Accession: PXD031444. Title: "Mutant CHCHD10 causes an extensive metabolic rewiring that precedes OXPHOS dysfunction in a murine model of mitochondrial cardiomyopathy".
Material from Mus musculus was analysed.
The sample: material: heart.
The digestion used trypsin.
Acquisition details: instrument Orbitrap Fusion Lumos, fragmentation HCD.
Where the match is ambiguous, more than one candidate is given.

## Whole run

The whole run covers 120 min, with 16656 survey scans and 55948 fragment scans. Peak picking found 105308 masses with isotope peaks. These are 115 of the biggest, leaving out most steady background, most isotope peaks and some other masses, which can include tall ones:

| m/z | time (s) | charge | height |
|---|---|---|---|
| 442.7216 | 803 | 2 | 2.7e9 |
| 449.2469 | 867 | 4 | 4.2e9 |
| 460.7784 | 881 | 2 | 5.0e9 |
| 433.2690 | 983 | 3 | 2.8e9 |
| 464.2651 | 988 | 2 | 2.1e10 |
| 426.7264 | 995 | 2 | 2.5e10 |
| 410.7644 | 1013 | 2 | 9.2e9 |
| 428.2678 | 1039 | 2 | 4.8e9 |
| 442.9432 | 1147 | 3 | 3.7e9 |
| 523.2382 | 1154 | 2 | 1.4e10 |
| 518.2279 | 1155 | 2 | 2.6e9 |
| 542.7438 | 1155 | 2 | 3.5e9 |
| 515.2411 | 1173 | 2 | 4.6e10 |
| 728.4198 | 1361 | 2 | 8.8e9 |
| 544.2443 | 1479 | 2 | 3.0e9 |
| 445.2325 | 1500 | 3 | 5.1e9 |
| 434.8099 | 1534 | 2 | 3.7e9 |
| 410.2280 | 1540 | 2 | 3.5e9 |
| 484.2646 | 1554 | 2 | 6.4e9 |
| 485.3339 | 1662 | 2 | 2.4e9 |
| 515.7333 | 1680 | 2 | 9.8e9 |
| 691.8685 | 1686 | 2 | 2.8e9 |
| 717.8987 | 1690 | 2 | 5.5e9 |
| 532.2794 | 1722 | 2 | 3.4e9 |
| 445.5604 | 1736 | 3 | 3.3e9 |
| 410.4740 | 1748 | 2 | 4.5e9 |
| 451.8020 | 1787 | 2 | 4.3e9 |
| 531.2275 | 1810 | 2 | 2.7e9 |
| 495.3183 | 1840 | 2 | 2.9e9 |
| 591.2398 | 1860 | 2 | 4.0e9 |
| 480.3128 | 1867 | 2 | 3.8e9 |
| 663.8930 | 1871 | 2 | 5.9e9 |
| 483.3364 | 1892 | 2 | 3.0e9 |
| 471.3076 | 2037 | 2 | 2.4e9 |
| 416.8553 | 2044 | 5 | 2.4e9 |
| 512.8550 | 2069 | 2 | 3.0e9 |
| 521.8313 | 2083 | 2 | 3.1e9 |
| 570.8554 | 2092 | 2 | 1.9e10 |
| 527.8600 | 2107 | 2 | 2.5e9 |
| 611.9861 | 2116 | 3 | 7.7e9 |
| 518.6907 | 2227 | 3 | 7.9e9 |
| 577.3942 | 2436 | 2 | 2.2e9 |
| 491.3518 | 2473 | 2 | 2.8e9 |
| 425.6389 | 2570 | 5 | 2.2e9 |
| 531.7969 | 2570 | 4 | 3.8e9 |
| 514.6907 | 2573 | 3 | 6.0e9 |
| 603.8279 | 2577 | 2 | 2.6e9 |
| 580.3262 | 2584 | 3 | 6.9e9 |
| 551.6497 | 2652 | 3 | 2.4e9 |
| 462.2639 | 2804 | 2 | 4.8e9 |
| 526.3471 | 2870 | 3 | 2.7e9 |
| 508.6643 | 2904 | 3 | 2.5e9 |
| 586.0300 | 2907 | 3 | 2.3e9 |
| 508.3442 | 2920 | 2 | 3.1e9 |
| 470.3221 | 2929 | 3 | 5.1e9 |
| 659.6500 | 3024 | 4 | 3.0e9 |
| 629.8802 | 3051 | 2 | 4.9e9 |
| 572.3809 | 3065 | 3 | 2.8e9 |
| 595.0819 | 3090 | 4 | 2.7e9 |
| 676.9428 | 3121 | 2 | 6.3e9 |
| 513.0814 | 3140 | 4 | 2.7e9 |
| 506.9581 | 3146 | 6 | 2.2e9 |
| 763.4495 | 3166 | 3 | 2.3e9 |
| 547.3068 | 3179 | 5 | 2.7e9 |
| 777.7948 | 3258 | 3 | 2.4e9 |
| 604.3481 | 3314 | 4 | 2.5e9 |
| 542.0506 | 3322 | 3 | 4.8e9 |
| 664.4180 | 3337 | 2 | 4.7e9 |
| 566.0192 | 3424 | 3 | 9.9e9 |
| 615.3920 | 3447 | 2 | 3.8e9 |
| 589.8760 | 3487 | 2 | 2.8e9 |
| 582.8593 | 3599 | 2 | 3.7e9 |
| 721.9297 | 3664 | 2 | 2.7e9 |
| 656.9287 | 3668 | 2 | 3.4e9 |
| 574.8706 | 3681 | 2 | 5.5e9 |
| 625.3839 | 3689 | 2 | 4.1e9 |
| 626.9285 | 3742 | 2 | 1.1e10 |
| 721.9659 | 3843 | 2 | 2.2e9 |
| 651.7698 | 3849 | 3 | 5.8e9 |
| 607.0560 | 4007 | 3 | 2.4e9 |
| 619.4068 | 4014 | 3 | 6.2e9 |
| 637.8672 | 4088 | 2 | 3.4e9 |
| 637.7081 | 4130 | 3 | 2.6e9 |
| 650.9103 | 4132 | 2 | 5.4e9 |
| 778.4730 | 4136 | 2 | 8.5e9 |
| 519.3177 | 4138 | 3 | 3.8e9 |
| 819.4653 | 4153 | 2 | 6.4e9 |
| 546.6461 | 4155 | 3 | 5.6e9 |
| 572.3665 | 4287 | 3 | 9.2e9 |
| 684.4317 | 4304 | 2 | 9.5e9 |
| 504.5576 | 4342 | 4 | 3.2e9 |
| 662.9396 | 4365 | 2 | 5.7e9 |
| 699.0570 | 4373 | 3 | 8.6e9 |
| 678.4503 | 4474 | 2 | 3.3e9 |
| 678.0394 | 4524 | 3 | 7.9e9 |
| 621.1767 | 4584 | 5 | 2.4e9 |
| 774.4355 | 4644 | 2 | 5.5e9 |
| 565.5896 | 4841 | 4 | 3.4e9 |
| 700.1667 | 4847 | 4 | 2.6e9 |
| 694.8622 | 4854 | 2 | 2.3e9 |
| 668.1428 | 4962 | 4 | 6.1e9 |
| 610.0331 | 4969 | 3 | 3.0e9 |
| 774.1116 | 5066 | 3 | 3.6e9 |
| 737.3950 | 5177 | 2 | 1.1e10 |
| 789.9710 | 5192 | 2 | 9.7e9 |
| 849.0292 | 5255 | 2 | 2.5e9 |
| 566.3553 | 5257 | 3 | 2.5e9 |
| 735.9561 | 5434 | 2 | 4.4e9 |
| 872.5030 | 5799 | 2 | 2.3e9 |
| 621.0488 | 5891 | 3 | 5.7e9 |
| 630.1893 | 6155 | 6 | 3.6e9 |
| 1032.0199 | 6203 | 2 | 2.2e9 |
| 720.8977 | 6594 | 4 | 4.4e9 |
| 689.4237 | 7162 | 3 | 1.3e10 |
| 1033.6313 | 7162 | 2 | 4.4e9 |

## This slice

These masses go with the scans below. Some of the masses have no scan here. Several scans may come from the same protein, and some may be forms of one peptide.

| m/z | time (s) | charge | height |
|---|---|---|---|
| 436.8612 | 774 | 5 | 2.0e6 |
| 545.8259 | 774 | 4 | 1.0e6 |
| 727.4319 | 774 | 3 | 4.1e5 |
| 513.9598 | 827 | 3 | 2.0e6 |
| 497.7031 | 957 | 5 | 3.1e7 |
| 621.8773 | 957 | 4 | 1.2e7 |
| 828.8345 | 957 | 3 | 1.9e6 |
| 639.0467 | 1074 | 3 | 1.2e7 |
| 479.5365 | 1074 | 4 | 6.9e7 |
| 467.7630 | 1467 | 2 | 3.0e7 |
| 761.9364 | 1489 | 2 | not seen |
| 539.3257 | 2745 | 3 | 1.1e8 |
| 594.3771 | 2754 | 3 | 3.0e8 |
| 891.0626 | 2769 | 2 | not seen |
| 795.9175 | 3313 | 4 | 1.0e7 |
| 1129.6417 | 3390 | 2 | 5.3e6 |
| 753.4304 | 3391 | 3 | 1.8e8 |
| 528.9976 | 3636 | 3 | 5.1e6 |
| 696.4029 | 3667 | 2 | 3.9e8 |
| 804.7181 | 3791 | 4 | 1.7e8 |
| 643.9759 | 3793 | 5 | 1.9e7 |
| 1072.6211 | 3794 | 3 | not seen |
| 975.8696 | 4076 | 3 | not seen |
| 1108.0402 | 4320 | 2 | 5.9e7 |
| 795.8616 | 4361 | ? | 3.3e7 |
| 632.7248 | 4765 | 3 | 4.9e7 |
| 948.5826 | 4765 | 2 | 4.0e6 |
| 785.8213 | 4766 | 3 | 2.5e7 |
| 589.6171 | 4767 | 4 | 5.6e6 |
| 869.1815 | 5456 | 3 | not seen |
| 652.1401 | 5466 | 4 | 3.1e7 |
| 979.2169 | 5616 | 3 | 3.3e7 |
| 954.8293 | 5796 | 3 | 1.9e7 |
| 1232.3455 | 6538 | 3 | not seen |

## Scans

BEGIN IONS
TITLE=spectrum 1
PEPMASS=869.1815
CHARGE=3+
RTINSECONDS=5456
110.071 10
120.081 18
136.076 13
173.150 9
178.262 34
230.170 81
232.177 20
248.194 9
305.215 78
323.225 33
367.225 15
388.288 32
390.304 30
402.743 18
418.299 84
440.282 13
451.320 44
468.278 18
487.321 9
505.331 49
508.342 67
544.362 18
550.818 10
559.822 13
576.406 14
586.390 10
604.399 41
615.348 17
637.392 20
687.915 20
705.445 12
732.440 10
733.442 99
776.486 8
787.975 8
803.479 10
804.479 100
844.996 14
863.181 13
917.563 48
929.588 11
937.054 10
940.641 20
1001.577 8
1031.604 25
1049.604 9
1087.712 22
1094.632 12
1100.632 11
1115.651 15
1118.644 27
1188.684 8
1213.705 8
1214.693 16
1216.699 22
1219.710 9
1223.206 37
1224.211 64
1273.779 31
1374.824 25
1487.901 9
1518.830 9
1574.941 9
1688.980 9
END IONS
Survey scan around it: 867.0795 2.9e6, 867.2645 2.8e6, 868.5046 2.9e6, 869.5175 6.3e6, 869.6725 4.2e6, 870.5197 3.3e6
Peptide call: [+304.2071]-LSVEALNSLTGEFK[+304.2071]GK[+304.2071] - 0.99
Source protein: Creatine kinase M-type (Ckm, P07310)
Explained peaks: imm. F 120.08, tag ion 305.22, a1 390.30, b1 418.30, y1 451.32, b2-H2O 487.32, b2 505.33, y2 508.34, y4^2 544.36, a3 576.41, b3-H2O 586.39, b3 604.40, y6^2 637.39, y7^2 687.92, a4 705.45, b4 733.44, a5 776.49, y9^2 787.98, b5 804.48, y10^2 845.00, precursor-H2O^3 863.18, b6 917.56, y12^2 937.05, y3 940.64, y13^2 1001.58, b7 1031.60, b14^2 1049.60, y4 1087.71, y15^2 1094.63, b8-H2O 1100.63, b8 1118.64, b9-H2O 1213.71, b9-NH3 1214.69, y6 1273.78, y7 1374.82, y8 1487.90, b12 1518.83, y9 1574.94, y10 1688.98

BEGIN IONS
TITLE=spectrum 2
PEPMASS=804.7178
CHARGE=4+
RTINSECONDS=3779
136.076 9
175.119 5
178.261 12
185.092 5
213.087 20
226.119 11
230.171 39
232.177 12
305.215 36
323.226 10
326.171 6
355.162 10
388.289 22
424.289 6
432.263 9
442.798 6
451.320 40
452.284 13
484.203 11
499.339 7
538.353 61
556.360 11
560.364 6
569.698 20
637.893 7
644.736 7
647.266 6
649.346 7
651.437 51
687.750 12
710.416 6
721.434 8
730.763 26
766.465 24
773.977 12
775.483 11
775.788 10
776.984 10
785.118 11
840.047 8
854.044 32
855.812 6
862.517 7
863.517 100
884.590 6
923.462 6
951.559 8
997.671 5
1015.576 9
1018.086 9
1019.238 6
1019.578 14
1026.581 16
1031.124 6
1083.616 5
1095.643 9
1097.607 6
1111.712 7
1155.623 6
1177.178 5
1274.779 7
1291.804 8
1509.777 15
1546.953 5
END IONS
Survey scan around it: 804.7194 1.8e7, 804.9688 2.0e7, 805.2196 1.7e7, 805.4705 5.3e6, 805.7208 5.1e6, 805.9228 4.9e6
Peptide call: [+304.2071]-FK[+304.2071]LNYK[+304.2071]PQEEYPDLSK[+304.2071] - 0.99
Source protein: Creatine kinase M-type (Ckm, P07310)
Explained peaks: imm. Y 136.08, int. PD-CO 185.09, int. PD 213.09, int. PQ 226.12, tag ion 305.22, int. PDL 326.17, int. PQE 355.16, a1 424.29, y5^2 432.26, b2^2 442.80, y1 451.32, b1 452.28, int. PQEE 484.20, b3^2 499.34, y2 538.35, b4^2 556.36, b6^3 569.70, b5^2 637.89, b8^3 644.74, int. PQEEY 647.27, y3 651.44, b9^3 687.75, int. NYK[+304.2071] 710.42, b10^3 730.76, y4 766.47, b11^3 785.12, b6^2 854.04, b13^3 855.81, y5 863.52, b2 884.59, b3 997.67, y6 1026.58, b9^2 1031.12, b10^2 1095.64, b4 1111.71, y7 1155.62, b11^2 1177.18, b5 1274.78, y10 1509.78

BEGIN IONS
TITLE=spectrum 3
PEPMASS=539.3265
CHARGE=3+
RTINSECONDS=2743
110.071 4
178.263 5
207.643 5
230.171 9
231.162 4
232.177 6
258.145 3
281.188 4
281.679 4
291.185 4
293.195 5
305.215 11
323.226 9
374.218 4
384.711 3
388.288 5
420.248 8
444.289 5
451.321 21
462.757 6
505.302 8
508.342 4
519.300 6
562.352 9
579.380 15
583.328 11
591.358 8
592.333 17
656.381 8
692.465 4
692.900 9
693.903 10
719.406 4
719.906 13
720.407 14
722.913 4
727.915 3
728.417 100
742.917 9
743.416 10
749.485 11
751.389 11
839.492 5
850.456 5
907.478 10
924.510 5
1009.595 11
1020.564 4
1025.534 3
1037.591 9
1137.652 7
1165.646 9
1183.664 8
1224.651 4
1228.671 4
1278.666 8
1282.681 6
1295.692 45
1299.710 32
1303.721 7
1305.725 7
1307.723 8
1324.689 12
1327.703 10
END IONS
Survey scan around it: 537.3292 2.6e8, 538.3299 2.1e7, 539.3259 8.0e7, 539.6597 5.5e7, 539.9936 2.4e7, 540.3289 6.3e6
Peptide call: [+304.2071]-RFC[+57.0215]VGLQK[+304.2071] - 0.99
Source protein: Creatine kinase M-type (Ckm, P07310)
Explained peaks: b1^2 231.16, y2-NH3^2 281.68, tag ion 305.22, b3^2 384.71, y1 451.32, b5^2 462.76, b6^2 519.30, y2-NH3 562.35, y2 579.38, b7^2 583.33, b2-NH3 591.36, y3 692.47, y4 749.49, b3-NH3 751.39, b4-NH3 850.46, b5-NH3 907.48, b5 924.51, a6 1009.60, b6-NH3 1020.56, b6 1037.59, a7 1137.65, b7 1165.65

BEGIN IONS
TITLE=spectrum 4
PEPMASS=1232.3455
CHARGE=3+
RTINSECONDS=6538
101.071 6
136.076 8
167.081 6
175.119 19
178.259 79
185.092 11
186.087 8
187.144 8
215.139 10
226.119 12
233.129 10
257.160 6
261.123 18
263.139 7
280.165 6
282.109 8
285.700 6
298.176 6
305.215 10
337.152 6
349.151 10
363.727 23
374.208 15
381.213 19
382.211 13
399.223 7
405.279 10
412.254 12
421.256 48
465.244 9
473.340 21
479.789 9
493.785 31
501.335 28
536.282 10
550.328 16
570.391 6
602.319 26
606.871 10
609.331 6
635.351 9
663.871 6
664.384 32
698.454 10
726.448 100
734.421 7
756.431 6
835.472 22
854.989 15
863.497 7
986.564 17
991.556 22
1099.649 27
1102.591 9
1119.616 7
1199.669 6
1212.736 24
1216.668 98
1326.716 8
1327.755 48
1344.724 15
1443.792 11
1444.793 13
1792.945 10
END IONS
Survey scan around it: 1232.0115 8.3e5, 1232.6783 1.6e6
Peptide call: [+304.2071]-M[+15.9949]LPQPYLLDPSITLGQYVQPQGVTVVDFVR with an M+1 precursor - 0.75; or something unlisted - 0.25
Source protein: Elongation factor Ts, mitochondrial (Tsfm, Q9CZR8), if the peptide is right
Explained peaks: imm. Q 101.07, imm. Y 136.08, y1 175.12, y2-NH3 257.16, int. PSI-H2O 280.17, int. PSI 298.18, tag ion 305.22, int. GQY 349.15, int. PYL 374.21, int. PQGV 382.21, int. PSIT 399.22, y3 421.26, b2-CH4SO 501.34, y4 536.28, int. PYLLD 602.32, y5 635.35, b4-CH4SO 726.45, y6 734.42, y7 835.47, b6-CH4SO 986.56, y9 991.56, b7-CH4SO 1099.65, y10-NH3 1102.59, y10 1119.62, b8-CH4SO 1212.74, y11 1216.67, y12-H2O 1326.72, b9-CH4SO 1327.76, y12 1344.72, y13 1443.79, y13 isotope 1444.79

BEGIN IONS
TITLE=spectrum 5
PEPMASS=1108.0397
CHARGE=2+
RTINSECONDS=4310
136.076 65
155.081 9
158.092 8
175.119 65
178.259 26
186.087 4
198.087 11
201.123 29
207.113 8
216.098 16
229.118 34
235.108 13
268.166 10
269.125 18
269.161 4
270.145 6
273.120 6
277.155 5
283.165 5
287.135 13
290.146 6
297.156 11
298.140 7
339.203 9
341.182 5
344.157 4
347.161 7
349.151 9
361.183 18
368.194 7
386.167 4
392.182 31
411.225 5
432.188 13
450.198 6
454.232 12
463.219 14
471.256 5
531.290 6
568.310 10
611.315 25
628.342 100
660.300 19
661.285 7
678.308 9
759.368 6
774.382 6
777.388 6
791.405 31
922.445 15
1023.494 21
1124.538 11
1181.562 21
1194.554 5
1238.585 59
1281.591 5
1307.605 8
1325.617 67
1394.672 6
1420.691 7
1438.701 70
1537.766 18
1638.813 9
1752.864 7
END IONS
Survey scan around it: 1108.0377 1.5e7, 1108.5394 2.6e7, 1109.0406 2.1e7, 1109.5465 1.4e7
Peptide call: DLYANTVLSGGTTMYPGIADR - 0.50; or DLYANTVLSGGTTMYPGLADR - 0.50
Source protein: Actin, cytoplasmic 1 (Actb, P60710) (or a close relative)
Explained peaks for the leading candidate: imm. Y 136.08, int. PG 155.08, y1-NH3 158.09, y1 175.12, int. AN 186.09, int. NT-H2O 198.09, a2 201.12, int. YA-CO 207.11, int. NT 216.10, b2 229.12, int. YA 235.11, int. PGI 268.17, int. ANT-H2O 269.13, y2-NH3 273.12, int. LY 277.16, int. ANT 287.14, y2 290.15, int. PGIA 339.20, y3-NH3 344.16, int. YAN 349.15, y3 361.18, b3 392.18, int. YANT 450.20, int. PGIAD 454.23, b4 463.22, y5 531.29, y6-NH3 611.32, y6 628.34, b6-H2O 660.30, b6-NH3 661.29, b6 678.31, b7-H2O 759.37, y7-NH3 774.38, y7 791.41, y8 922.45, y9 1023.49, y10 1124.54, y11 1181.56, y12 1238.59, y13-H2O 1307.61, y13 1325.62, y14-H2O 1420.69, y14 1438.70, y15 1537.77, y16 1638.81, y17 1752.86

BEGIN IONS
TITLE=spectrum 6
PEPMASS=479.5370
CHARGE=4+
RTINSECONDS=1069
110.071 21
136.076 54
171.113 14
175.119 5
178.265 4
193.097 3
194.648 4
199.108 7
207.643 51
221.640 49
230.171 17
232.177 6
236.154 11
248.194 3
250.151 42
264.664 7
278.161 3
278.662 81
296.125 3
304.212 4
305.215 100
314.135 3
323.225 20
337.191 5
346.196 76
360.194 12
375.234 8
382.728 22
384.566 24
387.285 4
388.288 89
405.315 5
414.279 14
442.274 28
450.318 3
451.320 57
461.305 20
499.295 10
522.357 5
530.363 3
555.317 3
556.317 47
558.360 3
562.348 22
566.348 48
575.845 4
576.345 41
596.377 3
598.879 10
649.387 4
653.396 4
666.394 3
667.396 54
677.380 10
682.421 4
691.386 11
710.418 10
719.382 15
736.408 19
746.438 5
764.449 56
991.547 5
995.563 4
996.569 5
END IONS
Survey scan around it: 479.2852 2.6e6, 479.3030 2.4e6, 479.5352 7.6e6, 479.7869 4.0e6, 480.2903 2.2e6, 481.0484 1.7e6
Peptide call: [+304.2071]-HGGYK[+304.2071]PTDK[+304.2071] - 0.99
Source protein: Creatine kinase M-type (Ckm, P07310)
Explained peaks: imm. H 110.07, imm. Y 136.08, int. PT-CO 171.11, int. PT 199.11, b1^2 221.64, b2^2 250.15, b3^2 278.66, int. PTD-H2O 296.13, tag ion 305.22, int. PTD 314.14, b4^2 360.19, y4^2 382.73, b5^3 384.57, a1 414.28, b1 442.27, y1 451.32, b2 499.30, int. K[+304.2071]P 530.36, b3 556.32, y2 566.35, b5^2 576.35, int. YK[+304.2071] 596.38, y5^2 598.88, y3-H2O 649.39, int. GYK[+304.2071] 653.40, b7-H2O^2 666.39, y3 667.40, a4 691.39, int. GGYK[+304.2071] 710.42, b4 719.38, y4-H2O 746.44, y4 764.45

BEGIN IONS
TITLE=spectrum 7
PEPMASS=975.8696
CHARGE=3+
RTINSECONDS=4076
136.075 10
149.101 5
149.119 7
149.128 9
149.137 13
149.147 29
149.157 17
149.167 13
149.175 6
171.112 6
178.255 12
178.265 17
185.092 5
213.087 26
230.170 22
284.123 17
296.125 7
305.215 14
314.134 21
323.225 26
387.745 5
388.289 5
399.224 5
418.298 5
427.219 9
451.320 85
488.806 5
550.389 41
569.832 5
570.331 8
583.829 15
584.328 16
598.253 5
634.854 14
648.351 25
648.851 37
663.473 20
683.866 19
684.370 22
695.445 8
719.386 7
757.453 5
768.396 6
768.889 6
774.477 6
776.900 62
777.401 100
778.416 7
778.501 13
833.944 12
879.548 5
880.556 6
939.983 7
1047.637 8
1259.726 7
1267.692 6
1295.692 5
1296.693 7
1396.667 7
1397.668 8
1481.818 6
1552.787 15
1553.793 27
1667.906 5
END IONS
Peptide call: [+304.2071]-RAIETYQEAADLPDAPTDLVK[+304.2071] with an M+1 precursor - 0.99
Source protein: Aspartyl/asparaginyl beta-hydroxylase (Asph, Q8BSY0)
Explained peaks: imm. Y 136.08, int. PDA 284.12, int. PTD-H2O 296.13, tag ion 305.22, int. PTD 314.13, b3^2 323.23, b4^2 387.75, int. PTDL 427.22, y1 451.32, y6^2 488.81, y2 550.39, b7^2 583.83, b7^2 isotope 584.33, b8^2 648.35, b8^2 isotope 648.85, y3 663.47, b9^2 683.87, b9^2 isotope 684.37, b10^2 719.39, b4-NH3 757.45, b4 774.48, b11^2 776.90, b11^2 isotope 777.40, y4 778.50, y5 879.55, y5 isotope 880.56, y7 1047.64, y9 1259.73, a8 1267.69, b8 1295.69, b8 isotope 1296.69, b11 1552.79, b11 isotope 1553.79

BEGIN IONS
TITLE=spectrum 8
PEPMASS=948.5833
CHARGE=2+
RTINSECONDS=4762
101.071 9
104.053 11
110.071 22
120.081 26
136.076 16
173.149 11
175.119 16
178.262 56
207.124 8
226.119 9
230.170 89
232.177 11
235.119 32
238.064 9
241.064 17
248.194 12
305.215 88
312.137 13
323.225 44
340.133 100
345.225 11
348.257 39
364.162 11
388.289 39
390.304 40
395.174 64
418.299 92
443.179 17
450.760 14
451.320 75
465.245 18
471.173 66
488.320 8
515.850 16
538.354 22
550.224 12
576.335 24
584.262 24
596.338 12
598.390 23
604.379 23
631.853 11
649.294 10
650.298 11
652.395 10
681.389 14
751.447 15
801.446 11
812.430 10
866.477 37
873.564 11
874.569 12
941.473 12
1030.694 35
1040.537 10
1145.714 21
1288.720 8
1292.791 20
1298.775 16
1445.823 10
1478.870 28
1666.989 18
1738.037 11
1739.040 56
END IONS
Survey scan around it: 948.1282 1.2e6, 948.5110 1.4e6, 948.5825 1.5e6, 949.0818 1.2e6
Peptide call: [+304.2071]-IWFDK[+304.2071]FK[+304.2071] - 0.99
Source protein: Elongation factor 1-delta (Eef1d, P57776)
Explained peaks: imm. F 120.08, tag ion 305.22, a1 390.30, b1 418.30, y1 451.32, y2 598.39, b2 604.38, b3 751.45, b4 866.48, y3 1030.69, y4 1145.71, y5 1292.79, b5 1298.78, y6 1478.87

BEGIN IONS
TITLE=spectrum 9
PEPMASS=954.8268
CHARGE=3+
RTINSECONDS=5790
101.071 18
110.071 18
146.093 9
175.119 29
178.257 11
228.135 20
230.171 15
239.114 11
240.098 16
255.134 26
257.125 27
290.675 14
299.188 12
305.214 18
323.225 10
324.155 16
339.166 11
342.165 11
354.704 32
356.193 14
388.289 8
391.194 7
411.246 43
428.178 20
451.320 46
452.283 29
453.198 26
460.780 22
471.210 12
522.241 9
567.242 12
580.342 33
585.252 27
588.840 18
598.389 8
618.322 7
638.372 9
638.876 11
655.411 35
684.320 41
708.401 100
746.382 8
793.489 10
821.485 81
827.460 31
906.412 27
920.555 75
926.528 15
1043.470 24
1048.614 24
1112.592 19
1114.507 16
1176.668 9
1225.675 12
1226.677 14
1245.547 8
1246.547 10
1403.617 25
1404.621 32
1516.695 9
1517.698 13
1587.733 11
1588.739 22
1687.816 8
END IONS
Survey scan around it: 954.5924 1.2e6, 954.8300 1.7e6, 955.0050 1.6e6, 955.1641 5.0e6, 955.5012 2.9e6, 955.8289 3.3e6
Peptide call: [+304.2071]-FQQLVQQVALGTMAHC[+57.0215]QNLTDR - 0.99
Source protein: Elongation factor Ts, mitochondrial (Tsfm, Q9CZR8)
Explained peaks: imm. Q 101.07, imm. H 110.07, y1 175.12, int. VQ 228.14, int. QQ 257.13, tag ion 305.21, int. VQQ 356.19, y3 391.19, b1 452.28, y8^2 522.24, b2 580.34, y5 618.32, b3 708.40, y6 746.38, a4 793.49, b4 821.49, y7 906.41, b5 920.56, y8 1043.47, b6 1048.61, y9 1114.51, b7 1176.67, y10 1245.55, y10 isotope 1246.55, y12 1403.62, y12 isotope 1404.62, y13 1516.70, y13 isotope 1517.70, y14 1587.73

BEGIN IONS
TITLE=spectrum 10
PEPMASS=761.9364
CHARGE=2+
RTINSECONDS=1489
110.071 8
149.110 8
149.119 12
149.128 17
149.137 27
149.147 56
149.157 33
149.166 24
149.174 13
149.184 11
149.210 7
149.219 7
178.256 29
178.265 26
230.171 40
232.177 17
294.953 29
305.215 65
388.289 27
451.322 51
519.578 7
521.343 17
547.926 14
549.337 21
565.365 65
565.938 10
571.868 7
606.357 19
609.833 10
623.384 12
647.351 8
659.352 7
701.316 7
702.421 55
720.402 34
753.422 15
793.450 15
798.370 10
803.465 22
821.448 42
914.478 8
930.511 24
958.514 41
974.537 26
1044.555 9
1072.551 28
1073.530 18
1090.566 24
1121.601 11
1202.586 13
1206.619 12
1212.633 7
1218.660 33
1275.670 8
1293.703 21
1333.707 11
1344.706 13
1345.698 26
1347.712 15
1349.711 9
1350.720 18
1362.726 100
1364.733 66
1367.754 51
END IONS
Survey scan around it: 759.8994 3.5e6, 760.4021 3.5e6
Peptide call: [+304.2071]-PFGNTHNK[+304.2071] - 0.99
Source protein: Creatine kinase M-type (Ckm, P07310)
Explained peaks: imm. H 110.07, tag ion 305.22, y1 451.32, a2 521.34, b2 549.34, y2 565.37, b3 606.36, y3 702.42, b4 720.40, precursor-NH3^2 753.42, a5 793.45, y4 803.47, b5 821.45, a6 930.51, b6 958.51, y6 974.54, a7 1044.56, b7 1072.55, y7 1121.60

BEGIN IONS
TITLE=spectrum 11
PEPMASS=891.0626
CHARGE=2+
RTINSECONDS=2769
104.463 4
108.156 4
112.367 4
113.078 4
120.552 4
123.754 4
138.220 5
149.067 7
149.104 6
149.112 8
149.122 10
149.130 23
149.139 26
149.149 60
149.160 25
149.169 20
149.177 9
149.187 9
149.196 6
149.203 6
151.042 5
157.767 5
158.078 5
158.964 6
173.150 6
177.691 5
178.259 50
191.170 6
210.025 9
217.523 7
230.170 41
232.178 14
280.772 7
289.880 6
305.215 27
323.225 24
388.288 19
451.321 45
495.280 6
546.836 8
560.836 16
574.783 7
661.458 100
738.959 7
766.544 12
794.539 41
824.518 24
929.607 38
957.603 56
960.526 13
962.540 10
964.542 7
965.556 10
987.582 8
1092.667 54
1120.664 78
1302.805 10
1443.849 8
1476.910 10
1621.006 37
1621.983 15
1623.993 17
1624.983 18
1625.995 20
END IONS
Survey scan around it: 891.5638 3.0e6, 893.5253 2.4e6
Peptide call: [+304.2071]-GK[+304.2071]YYPLK[+304.2071] - 0.80; or something unlisted - 0.20
Source protein: Creatine kinase M-type (Ckm, P07310), if the peptide is right
Explained peaks: tag ion 305.22, y1 451.32, b4^2 560.84, y3 661.46, a2 766.54, b2 794.54, y4 824.52, a3 929.61, b3 957.60, y5 987.58, a4 1092.67, b4 1120.66

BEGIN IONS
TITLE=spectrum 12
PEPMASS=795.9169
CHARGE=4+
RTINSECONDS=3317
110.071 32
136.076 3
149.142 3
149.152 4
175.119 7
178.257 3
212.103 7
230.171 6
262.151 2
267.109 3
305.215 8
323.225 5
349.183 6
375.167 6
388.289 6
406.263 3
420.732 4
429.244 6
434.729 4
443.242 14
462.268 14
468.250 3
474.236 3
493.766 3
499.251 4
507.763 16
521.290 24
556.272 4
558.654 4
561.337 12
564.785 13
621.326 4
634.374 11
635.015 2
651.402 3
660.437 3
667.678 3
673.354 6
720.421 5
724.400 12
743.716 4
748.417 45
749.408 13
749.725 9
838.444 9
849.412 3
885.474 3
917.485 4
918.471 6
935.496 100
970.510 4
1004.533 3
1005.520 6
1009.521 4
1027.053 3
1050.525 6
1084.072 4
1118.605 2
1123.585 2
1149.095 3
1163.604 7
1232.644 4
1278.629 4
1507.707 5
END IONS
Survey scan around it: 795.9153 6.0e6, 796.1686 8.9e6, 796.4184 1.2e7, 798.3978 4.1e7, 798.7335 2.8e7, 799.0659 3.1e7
Peptide call: [+304.2071]-TDLNHENLK[+304.2071]GGDDLDPNYVLSSR - 0.99
Source protein: Creatine kinase M-type (Ckm, P07310)
Explained peaks: imm. H 110.07, imm. Y 136.08, y1 175.12, int. PN 212.10, y2 262.15, int. HE 267.11, tag ion 305.22, y3 349.18, int. PNY 375.17, b1 406.26, b5-NH3^2 434.73, b5^2 443.24, y4 462.27, y8^2 468.25, int. PNYV 474.24, b6-NH3^2 499.25, b6^2 507.76, b2 521.29, b7-NH3^2 556.27, b9^3 558.65, y5 561.34, b7^2 564.79, b8^2 621.33, b3 634.37, b12^3 635.02, int. NLK[+304.2071] 660.44, b13^3 673.35, a4 720.42, y6 724.40, b4 748.42, y7 838.44, b5 885.47, y8-H2O 917.49, y8-NH3 918.47, y8 935.50, y15^2 970.51, b13^2 1009.52, y16^2 1027.05, y9 1050.53, y17^2 1084.07, b15^2 1123.59, y10 1163.60, y11 1278.63, y14 1507.71

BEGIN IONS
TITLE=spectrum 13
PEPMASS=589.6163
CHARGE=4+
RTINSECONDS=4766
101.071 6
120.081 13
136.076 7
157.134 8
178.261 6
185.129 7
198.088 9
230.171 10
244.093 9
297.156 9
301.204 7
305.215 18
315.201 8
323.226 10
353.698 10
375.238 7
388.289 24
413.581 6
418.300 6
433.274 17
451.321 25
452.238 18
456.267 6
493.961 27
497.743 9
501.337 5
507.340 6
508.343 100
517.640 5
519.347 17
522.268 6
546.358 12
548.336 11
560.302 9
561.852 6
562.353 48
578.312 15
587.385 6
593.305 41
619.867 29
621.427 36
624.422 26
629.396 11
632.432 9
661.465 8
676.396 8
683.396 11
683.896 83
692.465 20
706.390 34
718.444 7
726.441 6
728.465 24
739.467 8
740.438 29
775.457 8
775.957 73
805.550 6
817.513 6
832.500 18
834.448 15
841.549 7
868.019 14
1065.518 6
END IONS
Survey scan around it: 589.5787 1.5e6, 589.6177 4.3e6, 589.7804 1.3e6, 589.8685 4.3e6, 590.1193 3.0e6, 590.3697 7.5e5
Peptide call: [+304.2071]-EGSLK[+304.2071]DQLALAIGK[+304.2071] - 0.99
Source protein: Elongation factor Ts, mitochondrial (Tsfm, Q9CZR8)
Explained peaks: imm. Q 101.07, int. LA-CO 157.13, int. LA 185.13, int. DQ 244.09, tag ion 305.22, y1 451.32, y2 508.34, int. K[+304.2071]D 548.34, b3-H2O 560.30, b5^2 562.35, b3 578.31, b6^2 619.87, y3 621.43, int. K[+304.2071]DQ 676.40, b7^2 683.90, y4 692.47, b8^2 740.44, b9^2 775.96, y5 805.55, b10^2 832.50, b11^2 868.02

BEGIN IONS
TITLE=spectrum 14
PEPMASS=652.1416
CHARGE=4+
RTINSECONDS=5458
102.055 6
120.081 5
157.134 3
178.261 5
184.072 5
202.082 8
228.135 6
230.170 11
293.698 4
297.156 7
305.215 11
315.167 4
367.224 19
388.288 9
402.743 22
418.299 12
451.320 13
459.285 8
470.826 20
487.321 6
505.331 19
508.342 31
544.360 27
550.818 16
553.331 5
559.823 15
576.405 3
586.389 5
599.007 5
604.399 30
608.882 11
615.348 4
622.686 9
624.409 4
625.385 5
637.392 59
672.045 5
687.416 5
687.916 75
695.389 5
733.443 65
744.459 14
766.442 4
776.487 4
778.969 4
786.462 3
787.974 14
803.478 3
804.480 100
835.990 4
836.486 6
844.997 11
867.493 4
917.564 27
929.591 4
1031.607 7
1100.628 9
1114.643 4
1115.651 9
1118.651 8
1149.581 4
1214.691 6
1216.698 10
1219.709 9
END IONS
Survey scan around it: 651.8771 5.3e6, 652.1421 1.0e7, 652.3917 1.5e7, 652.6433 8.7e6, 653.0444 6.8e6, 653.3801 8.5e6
The same neutral mass as scan 1, at another charge and at about the same time. The peaks in common include that scan's b7, y1, y2, y4^2, y6^2, y7^2, y9^2 and y10^2.
Peptide call: [+304.2071]-LSVEALNSLTGEFK[+304.2071]GK[+304.2071] - 0.99
Source protein: Creatine kinase M-type (Ckm, P07310)
Explained peaks: imm. E 102.06, imm. F 120.08, int. NS-H2O 184.07, int. NS 202.08, int. LN 228.14, int. LNS-H2O 297.16, tag ion 305.22, int. LNS 315.17, b1 418.30, y1 451.32, y3^2 470.83, b2-H2O 487.32, b2 505.33, y2 508.34, y4^2 544.36, a3 576.41, b3-H2O 586.39, b3 604.40, y5^2 608.88, y6^2 637.39, y7^2 687.92, b4 733.44, y8^2 744.46, int. GEFK[+304.2071] 766.44, a5 776.49, y9-H2O^2 778.97, b5-H2O 786.46, y9^2 787.97, b5 804.48, y10-H2O^2 835.99, y10-NH3^2 836.49, y10^2 845.00, b6 917.56, b7 1031.61, b8-H2O 1100.63, b9-NH3 1214.69

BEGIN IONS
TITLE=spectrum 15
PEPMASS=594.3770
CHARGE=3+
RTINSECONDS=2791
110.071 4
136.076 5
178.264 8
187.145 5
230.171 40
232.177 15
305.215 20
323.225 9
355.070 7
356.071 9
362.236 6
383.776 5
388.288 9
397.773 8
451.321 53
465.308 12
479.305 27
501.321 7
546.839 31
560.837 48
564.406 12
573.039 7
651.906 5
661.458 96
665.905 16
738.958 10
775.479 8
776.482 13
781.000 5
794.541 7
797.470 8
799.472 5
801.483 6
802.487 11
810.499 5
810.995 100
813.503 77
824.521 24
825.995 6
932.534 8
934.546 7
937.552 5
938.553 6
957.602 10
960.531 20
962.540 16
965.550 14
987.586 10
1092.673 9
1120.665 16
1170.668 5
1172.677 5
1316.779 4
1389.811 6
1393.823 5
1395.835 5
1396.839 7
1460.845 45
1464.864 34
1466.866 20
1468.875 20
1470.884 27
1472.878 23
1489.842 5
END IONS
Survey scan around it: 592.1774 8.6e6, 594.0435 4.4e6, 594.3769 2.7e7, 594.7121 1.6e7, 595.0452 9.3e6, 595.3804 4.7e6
Peptide call: [+304.2071]-GK[+304.2071]YYPLK[+304.2071] - 0.99
Source protein: Creatine kinase M-type (Ckm, P07310)
Explained peaks: imm. Y 136.08, tag ion 305.22, b1 362.24, b2^2 397.77, y1 451.32, b3^2 479.31, b4^2 560.84, y2 564.41, y3 661.46, b6^2 665.91, b2 794.54, y4 824.52, b3 957.60, y5 987.59, a4 1092.67, b4 1120.67

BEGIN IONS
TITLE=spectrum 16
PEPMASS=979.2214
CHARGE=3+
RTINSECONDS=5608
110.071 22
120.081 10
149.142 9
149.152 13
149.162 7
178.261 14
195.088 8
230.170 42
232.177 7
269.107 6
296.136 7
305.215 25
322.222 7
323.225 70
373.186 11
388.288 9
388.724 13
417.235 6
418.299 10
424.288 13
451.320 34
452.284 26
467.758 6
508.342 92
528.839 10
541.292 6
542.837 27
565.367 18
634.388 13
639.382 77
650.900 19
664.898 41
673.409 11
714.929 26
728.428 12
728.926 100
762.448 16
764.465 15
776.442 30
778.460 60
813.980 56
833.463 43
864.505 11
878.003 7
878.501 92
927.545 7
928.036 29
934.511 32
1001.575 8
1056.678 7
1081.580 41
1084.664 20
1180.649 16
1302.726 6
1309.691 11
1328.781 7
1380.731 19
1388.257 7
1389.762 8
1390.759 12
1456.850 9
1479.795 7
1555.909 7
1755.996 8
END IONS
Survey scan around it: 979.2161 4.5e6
Peptide call: unidentified

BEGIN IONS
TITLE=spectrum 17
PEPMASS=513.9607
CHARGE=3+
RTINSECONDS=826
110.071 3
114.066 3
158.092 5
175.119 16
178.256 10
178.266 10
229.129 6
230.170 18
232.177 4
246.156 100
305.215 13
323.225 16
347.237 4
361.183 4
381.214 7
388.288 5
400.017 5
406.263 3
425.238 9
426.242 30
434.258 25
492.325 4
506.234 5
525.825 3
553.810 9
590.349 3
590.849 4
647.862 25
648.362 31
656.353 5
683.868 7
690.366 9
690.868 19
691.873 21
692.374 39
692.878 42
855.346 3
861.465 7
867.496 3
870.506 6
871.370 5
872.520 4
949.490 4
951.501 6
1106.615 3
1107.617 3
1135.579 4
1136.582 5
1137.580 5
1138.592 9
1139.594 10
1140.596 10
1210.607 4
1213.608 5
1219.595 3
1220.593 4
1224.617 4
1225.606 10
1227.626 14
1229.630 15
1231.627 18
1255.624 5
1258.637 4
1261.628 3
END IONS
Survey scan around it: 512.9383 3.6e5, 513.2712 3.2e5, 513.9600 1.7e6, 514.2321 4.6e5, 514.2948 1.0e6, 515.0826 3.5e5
Peptide call: [+304.2071]-EPSK[+304.2071]EDAR - 0.99
Source protein: Large ribosomal subunit protein mL62 (Mrpl58, Q8R035)
Explained peaks: y1-NH3 158.09, y1 175.12, y2-NH3 229.13, y2 246.16, tag ion 305.22, y3 361.18, a1 406.26, b1 434.26, b4^2 525.83, y7^2 553.81, b5^2 590.35, b5^2 isotope 590.85, b6^2 647.86, b6^2 isotope 648.36, int. PSK[+304.2071]ED 861.47, y7 1106.62, y7 isotope 1107.62

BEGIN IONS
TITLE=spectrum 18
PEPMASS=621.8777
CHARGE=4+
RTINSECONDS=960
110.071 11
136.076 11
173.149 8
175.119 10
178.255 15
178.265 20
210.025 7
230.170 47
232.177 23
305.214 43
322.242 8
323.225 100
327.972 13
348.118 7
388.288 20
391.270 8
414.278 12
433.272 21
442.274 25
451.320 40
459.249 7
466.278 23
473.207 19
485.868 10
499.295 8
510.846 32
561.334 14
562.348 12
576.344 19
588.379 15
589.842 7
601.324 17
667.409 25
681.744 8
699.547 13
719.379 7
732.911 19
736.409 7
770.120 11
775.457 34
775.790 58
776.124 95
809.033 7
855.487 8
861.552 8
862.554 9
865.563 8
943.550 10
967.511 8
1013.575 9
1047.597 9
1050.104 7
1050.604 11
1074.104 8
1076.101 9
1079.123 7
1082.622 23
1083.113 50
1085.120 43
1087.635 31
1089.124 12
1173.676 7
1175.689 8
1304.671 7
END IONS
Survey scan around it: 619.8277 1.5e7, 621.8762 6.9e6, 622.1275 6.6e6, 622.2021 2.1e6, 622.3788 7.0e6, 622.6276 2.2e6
Against scan 6, the neutral mass is about 569.36 Da heavier. Shared peaks include that scan's b1, b2, b4, b5^2 and y1. Moved by the same mass, divided by the ion's charge: scan 6's y4^2 to 667.41 (y6^2 here).
Peptide call: [+304.2071]-HGGYK[+304.2071]PTDK[+304.2071]HK[+304.2071] - 0.99
Source protein: Creatine kinase M-type (Ckm, P07310)
Explained peaks: imm. H 110.07, imm. Y 136.08, tag ion 305.21, a1 414.28, b1 442.27, y1 451.32, b2 499.30, y3^2 510.85, b5^2 576.34, y2 588.38, y6^2 667.41, y10^3 681.74, b4 719.38, b8^2 732.91

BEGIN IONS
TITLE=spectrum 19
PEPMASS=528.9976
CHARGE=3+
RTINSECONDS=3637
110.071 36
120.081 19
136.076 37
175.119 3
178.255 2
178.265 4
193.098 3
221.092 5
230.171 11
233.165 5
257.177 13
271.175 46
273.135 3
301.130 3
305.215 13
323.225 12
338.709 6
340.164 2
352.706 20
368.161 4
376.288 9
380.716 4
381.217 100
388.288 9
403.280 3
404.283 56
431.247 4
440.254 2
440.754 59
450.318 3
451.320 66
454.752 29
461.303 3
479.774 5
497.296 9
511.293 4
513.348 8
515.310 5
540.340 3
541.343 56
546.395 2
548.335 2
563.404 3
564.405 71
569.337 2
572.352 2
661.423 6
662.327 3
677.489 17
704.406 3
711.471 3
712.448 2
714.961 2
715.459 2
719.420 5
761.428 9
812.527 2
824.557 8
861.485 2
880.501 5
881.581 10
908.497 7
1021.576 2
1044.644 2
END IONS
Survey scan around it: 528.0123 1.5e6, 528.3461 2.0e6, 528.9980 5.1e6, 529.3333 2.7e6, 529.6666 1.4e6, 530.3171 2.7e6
Peptide call: [+304.2071]-VHYGFILK[+304.2071] - 0.99
Source protein: Aspartyl/asparaginyl beta-hydroxylase (Asph, Q8BSY0)
Explained peaks: imm. H 110.07, imm. F 120.08, imm. Y 136.08, int. YG-CO 193.10, int. YG 221.09, b2^2 271.18, int. HY-CO 273.14, int. HY 301.13, tag ion 305.22, b3^2 352.71, int. YGF 368.16, a1 376.29, b4^2 381.22, b1 404.28, y1 451.32, b5^2 454.75, b6^2 511.29, a2 513.35, b2 541.34, y2-H2O 546.40, y2 564.41, y3 677.49, b3 704.41, b4 761.43, y4 824.56, a5 880.50, y5 881.58, b5 908.50, b6 1021.58, y6 1044.64

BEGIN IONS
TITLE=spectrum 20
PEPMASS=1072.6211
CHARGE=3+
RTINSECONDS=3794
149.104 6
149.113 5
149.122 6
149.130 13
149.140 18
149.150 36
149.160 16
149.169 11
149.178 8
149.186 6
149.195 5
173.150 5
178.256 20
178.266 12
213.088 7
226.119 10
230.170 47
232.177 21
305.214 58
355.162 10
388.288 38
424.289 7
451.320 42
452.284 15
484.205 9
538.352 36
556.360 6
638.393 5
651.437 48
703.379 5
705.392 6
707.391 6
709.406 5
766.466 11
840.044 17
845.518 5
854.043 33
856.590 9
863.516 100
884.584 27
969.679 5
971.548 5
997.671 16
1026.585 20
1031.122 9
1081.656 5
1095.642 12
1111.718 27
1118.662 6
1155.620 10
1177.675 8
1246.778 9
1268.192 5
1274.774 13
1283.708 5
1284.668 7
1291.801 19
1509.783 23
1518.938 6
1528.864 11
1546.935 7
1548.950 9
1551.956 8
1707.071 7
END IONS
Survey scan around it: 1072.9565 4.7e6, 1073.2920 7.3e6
Same neutral mass as scan 2, in a different charge state and at about the same time. Recurring here: scan 2's y1, y2, y3, y4, y5, y6, y7 and y10.
Peptide call: [+304.2071]-FK[+304.2071]LNYK[+304.2071]PQEEYPDLSK[+304.2071] - 0.99
Source protein: Creatine kinase M-type (Ckm, P07310)
Explained peaks: int. PD 213.09, int. PQ 226.12, tag ion 305.21, int. PQE 355.16, a1 424.29, y1 451.32, b1 452.28, int. PQEE 484.21, y2 538.35, b4^2 556.36, y3 651.44, y4 766.47, b6^2 854.04, a2 856.59, y5 863.52, b2 884.58, a3 969.68, y11^2 971.55, b3 997.67, y6 1026.59, b9^2 1031.12, b10^2 1095.64, b4 1111.72, y7 1155.62, a5 1246.78, b5 1274.77, y8 1284.67, y10 1509.78, b6 1707.07

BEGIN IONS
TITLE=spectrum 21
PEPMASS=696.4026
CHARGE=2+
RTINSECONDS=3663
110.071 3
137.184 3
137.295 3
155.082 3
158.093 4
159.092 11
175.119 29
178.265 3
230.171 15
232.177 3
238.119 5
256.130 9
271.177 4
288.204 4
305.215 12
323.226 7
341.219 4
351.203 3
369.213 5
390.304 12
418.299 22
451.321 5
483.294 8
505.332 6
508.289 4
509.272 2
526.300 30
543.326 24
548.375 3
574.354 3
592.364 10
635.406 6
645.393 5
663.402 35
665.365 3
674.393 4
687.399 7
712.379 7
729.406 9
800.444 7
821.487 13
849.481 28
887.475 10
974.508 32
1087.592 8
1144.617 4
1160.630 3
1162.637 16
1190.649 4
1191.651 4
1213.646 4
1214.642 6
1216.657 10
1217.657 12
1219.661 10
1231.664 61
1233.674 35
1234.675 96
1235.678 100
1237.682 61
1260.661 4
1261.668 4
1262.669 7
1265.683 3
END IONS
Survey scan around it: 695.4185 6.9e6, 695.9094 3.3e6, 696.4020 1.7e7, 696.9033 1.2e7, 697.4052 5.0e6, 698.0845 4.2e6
Peptide call: [+304.2071]-LSSAWPGTLR - 0.99
Source protein: Heat shock protein beta-8 (Hspb8, Q9JK92)
Explained peaks: y1-NH3 158.09, imm. W 159.09, y1 175.12, int. PGT-H2O 238.12, int. PGT 256.13, y2-NH3 271.18, y2 288.20, tag ion 305.22, int. PGTL 369.21, a1 390.30, b1 418.30, b2 505.33, y5-NH3 526.30, y5 543.33, b3-H2O 574.35, b3 592.36, a4 635.41, b4-H2O 645.39, b4 663.40, precursor-H2O^2 687.40, y6-NH3 712.38, y6 729.41, y7 800.44, a5 821.49, b5 849.48, y8 887.48, y9 974.51

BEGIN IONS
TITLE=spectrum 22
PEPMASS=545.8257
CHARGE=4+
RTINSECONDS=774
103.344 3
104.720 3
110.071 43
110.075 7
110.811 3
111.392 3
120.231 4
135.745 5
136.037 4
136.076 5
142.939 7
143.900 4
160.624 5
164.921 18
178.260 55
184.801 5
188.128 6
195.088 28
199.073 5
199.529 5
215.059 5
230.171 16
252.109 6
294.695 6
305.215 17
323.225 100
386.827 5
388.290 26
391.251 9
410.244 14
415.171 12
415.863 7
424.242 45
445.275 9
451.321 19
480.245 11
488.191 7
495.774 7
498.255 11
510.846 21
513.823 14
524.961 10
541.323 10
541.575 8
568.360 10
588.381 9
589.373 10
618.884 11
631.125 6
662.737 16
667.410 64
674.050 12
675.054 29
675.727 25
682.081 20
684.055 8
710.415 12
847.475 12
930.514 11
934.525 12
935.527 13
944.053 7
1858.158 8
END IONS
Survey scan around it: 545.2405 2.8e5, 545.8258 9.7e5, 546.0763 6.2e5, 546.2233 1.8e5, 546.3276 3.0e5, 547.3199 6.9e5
Relative to scan 18, the neutral mass is about 304.21 Da lighter. Shared peaks include scan 18's y1, y2, y3^2 and y6^2. Moved by the same mass, divided by the ion's charge: scan 18's b2 to 195.09, b4 to 415.17, b5^2 to 424.24.
Peptide call: HGGYK[+304.2071]PTDK[+304.2071]HK[+304.2071] - 0.99
Source protein: Creatine kinase M-type (Ckm, P07310)
Explained peaks: imm. H 110.07, imm. Y 136.08, b2 195.09, b3 252.11, y2^2 294.70, tag ion 305.22, b4 415.17, b5^2 424.24, y6^3 445.28, y1 451.32, y3^2 510.85, precursor-H2O^4 541.32, precursor-NH3^4 541.58, y4^2 568.36, y2 588.38, y7^3 589.37, y5^2 618.88, y9^3 662.74, y6^2 667.41, int. GGYK[+304.2071] 710.42, b5 847.48

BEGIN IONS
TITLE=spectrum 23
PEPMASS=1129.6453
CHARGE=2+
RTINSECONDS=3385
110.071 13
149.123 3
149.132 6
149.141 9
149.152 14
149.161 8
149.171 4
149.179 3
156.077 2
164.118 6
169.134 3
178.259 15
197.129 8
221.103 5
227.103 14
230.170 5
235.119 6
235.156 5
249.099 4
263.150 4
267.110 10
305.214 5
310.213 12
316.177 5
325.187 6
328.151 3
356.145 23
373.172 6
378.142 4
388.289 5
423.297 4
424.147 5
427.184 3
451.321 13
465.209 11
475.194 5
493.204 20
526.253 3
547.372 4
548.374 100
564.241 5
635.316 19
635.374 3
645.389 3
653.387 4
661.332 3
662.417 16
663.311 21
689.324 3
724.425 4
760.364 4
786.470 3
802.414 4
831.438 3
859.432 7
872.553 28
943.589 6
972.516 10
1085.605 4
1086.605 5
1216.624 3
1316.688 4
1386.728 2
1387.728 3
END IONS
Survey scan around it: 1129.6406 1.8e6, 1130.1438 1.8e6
Peptide call: VAPEEHPVLLTEAPLNPK[+304.2071] - 0.99
Source protein: Actin, cytoplasmic 1 (Actb, P60710) (or a close relative)
Explained peaks: imm. H 110.07, int. PV-CO 169.13, int. PV 197.13, int. PE 227.10, int. HP 235.12, int. EH-H2O 249.10, int. EH 267.11, tag ion 305.21, int. PVL 310.21, int. PLN 325.19, int. PEE 356.15, int. PVLL 423.30, int. APEE 427.18, y1 451.32, int. PEEH 493.20, b5 526.25, y2 548.37, a6 635.32, y9-NH3^2 635.37, y3-NH3 645.39, int. PVLLTE 653.39, y3 662.42, b6 663.31, int. PEEHPV 689.32, b7 760.36, a8 831.44, b8 859.43, y5 872.55, y6 943.59, b9 972.52, b10 1085.61, b13 1386.73, b13 isotope 1387.73

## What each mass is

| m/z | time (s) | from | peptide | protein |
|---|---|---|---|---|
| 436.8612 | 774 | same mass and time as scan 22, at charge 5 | HGGYK[+304.2071]PTDK[+304.2071]HK[+304.2071] | Ckm |
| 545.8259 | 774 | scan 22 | HGGYK[+304.2071]PTDK[+304.2071]HK[+304.2071] | Ckm |
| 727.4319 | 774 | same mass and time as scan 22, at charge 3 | HGGYK[+304.2071]PTDK[+304.2071]HK[+304.2071] | Ckm |
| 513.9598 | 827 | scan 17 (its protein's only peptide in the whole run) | [+304.2071]-EPSK[+304.2071]EDAR | Mrpl58 (rests on one peptide) |
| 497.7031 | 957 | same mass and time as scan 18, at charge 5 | [+304.2071]-HGGYK[+304.2071]PTDK[+304.2071]HK[+304.2071] | Ckm |
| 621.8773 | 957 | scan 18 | [+304.2071]-HGGYK[+304.2071]PTDK[+304.2071]HK[+304.2071] | Ckm |
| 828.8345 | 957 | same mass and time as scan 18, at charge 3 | [+304.2071]-HGGYK[+304.2071]PTDK[+304.2071]HK[+304.2071] | Ckm |
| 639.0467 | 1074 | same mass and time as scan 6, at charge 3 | [+304.2071]-HGGYK[+304.2071]PTDK[+304.2071] | Ckm |
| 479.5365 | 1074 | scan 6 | [+304.2071]-HGGYK[+304.2071]PTDK[+304.2071] | Ckm |
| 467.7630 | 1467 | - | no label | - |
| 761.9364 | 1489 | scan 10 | [+304.2071]-PFGNTHNK[+304.2071] | Ckm |
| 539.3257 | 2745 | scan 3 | [+304.2071]-RFC[+57.0215]VGLQK[+304.2071] | Ckm |
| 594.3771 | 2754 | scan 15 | [+304.2071]-GK[+304.2071]YYPLK[+304.2071] | Ckm |
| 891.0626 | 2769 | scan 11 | [+304.2071]-GK[+304.2071]YYPLK[+304.2071] (uncertain) | Ckm, if the peptide is right |
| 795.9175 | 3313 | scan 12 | [+304.2071]-TDLNHENLK[+304.2071]GGDDLDPNYVLSSR | Ckm |
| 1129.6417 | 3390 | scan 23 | VAPEEHPVLLTEAPLNPK[+304.2071] | Actb (or a close relative) |
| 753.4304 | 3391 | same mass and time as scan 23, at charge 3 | VAPEEHPVLLTEAPLNPK[+304.2071] | Actb (or a close relative) |
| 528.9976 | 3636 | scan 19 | [+304.2071]-VHYGFILK[+304.2071] | Asph |
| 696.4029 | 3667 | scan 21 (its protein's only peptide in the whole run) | [+304.2071]-LSSAWPGTLR | Hspb8 (rests on one peptide) |
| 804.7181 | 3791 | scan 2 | [+304.2071]-FK[+304.2071]LNYK[+304.2071]PQEEYPDLSK[+304.2071] | Ckm |
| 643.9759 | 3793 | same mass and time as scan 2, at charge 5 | [+304.2071]-FK[+304.2071]LNYK[+304.2071]PQEEYPDLSK[+304.2071] | Ckm |
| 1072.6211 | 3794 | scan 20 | [+304.2071]-FK[+304.2071]LNYK[+304.2071]PQEEYPDLSK[+304.2071] | Ckm |
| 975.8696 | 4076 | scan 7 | [+304.2071]-RAIETYQEAADLPDAPTDLVK[+304.2071] with an M+1 precursor | Asph |
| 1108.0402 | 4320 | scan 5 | DLYANTVLSGGTTMYPGIADR (I or L uncertain) | Actb (or a close relative) |
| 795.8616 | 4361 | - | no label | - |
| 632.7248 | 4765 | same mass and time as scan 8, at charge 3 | [+304.2071]-IWFDK[+304.2071]FK[+304.2071] | Eef1d |
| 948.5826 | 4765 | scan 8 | [+304.2071]-IWFDK[+304.2071]FK[+304.2071] | Eef1d |
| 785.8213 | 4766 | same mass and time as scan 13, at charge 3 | [+304.2071]-EGSLK[+304.2071]DQLALAIGK[+304.2071] | Tsfm |
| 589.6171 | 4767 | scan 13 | [+304.2071]-EGSLK[+304.2071]DQLALAIGK[+304.2071] | Tsfm |
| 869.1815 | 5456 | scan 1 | [+304.2071]-LSVEALNSLTGEFK[+304.2071]GK[+304.2071] | Ckm |
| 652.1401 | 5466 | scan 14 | [+304.2071]-LSVEALNSLTGEFK[+304.2071]GK[+304.2071] | Ckm |
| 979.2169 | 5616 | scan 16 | no label | - |
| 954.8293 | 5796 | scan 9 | [+304.2071]-FQQLVQQVALGTMAHC[+57.0215]QNLTDR | Tsfm |
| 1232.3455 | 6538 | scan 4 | [+304.2071]-M[+15.9949]LPQPYLLDPSITLGQYVQPQGVTVVDFVR with an M+1 precursor (uncertain) | Tsfm, if the peptide is right |

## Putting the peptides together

- Scans 1, 2, 3, 6, 10, 12, 14, 15, 18, 20 and 22: 8 peptides of Creatine kinase M-type (Ckm, P07310). These scans cover residues 2-25, 97-130, 157-177 and 252-259 of its 381 residues. Scan 11 may belong here too.
- Scans 5 and 23: 2 peptides of Actin, cytoplasmic 1 (Actb, P60710). These scans cover residues 96-113 and 292-312 of its 375 residues. Each could also come from a close relative.
- Scans 7 and 19: 2 peptides of Aspartyl/asparaginyl beta-hydroxylase (Asph, Q8BSY0). These scans cover residues 383-403 and 475-482 of its 741 residues.
- Scans 9 and 13: 2 peptides of Elongation factor Ts, mitochondrial (Tsfm, Q9CZR8). These scans cover residues 133-154 and 178-191 of its 324 residues. Scan 4 may belong here too.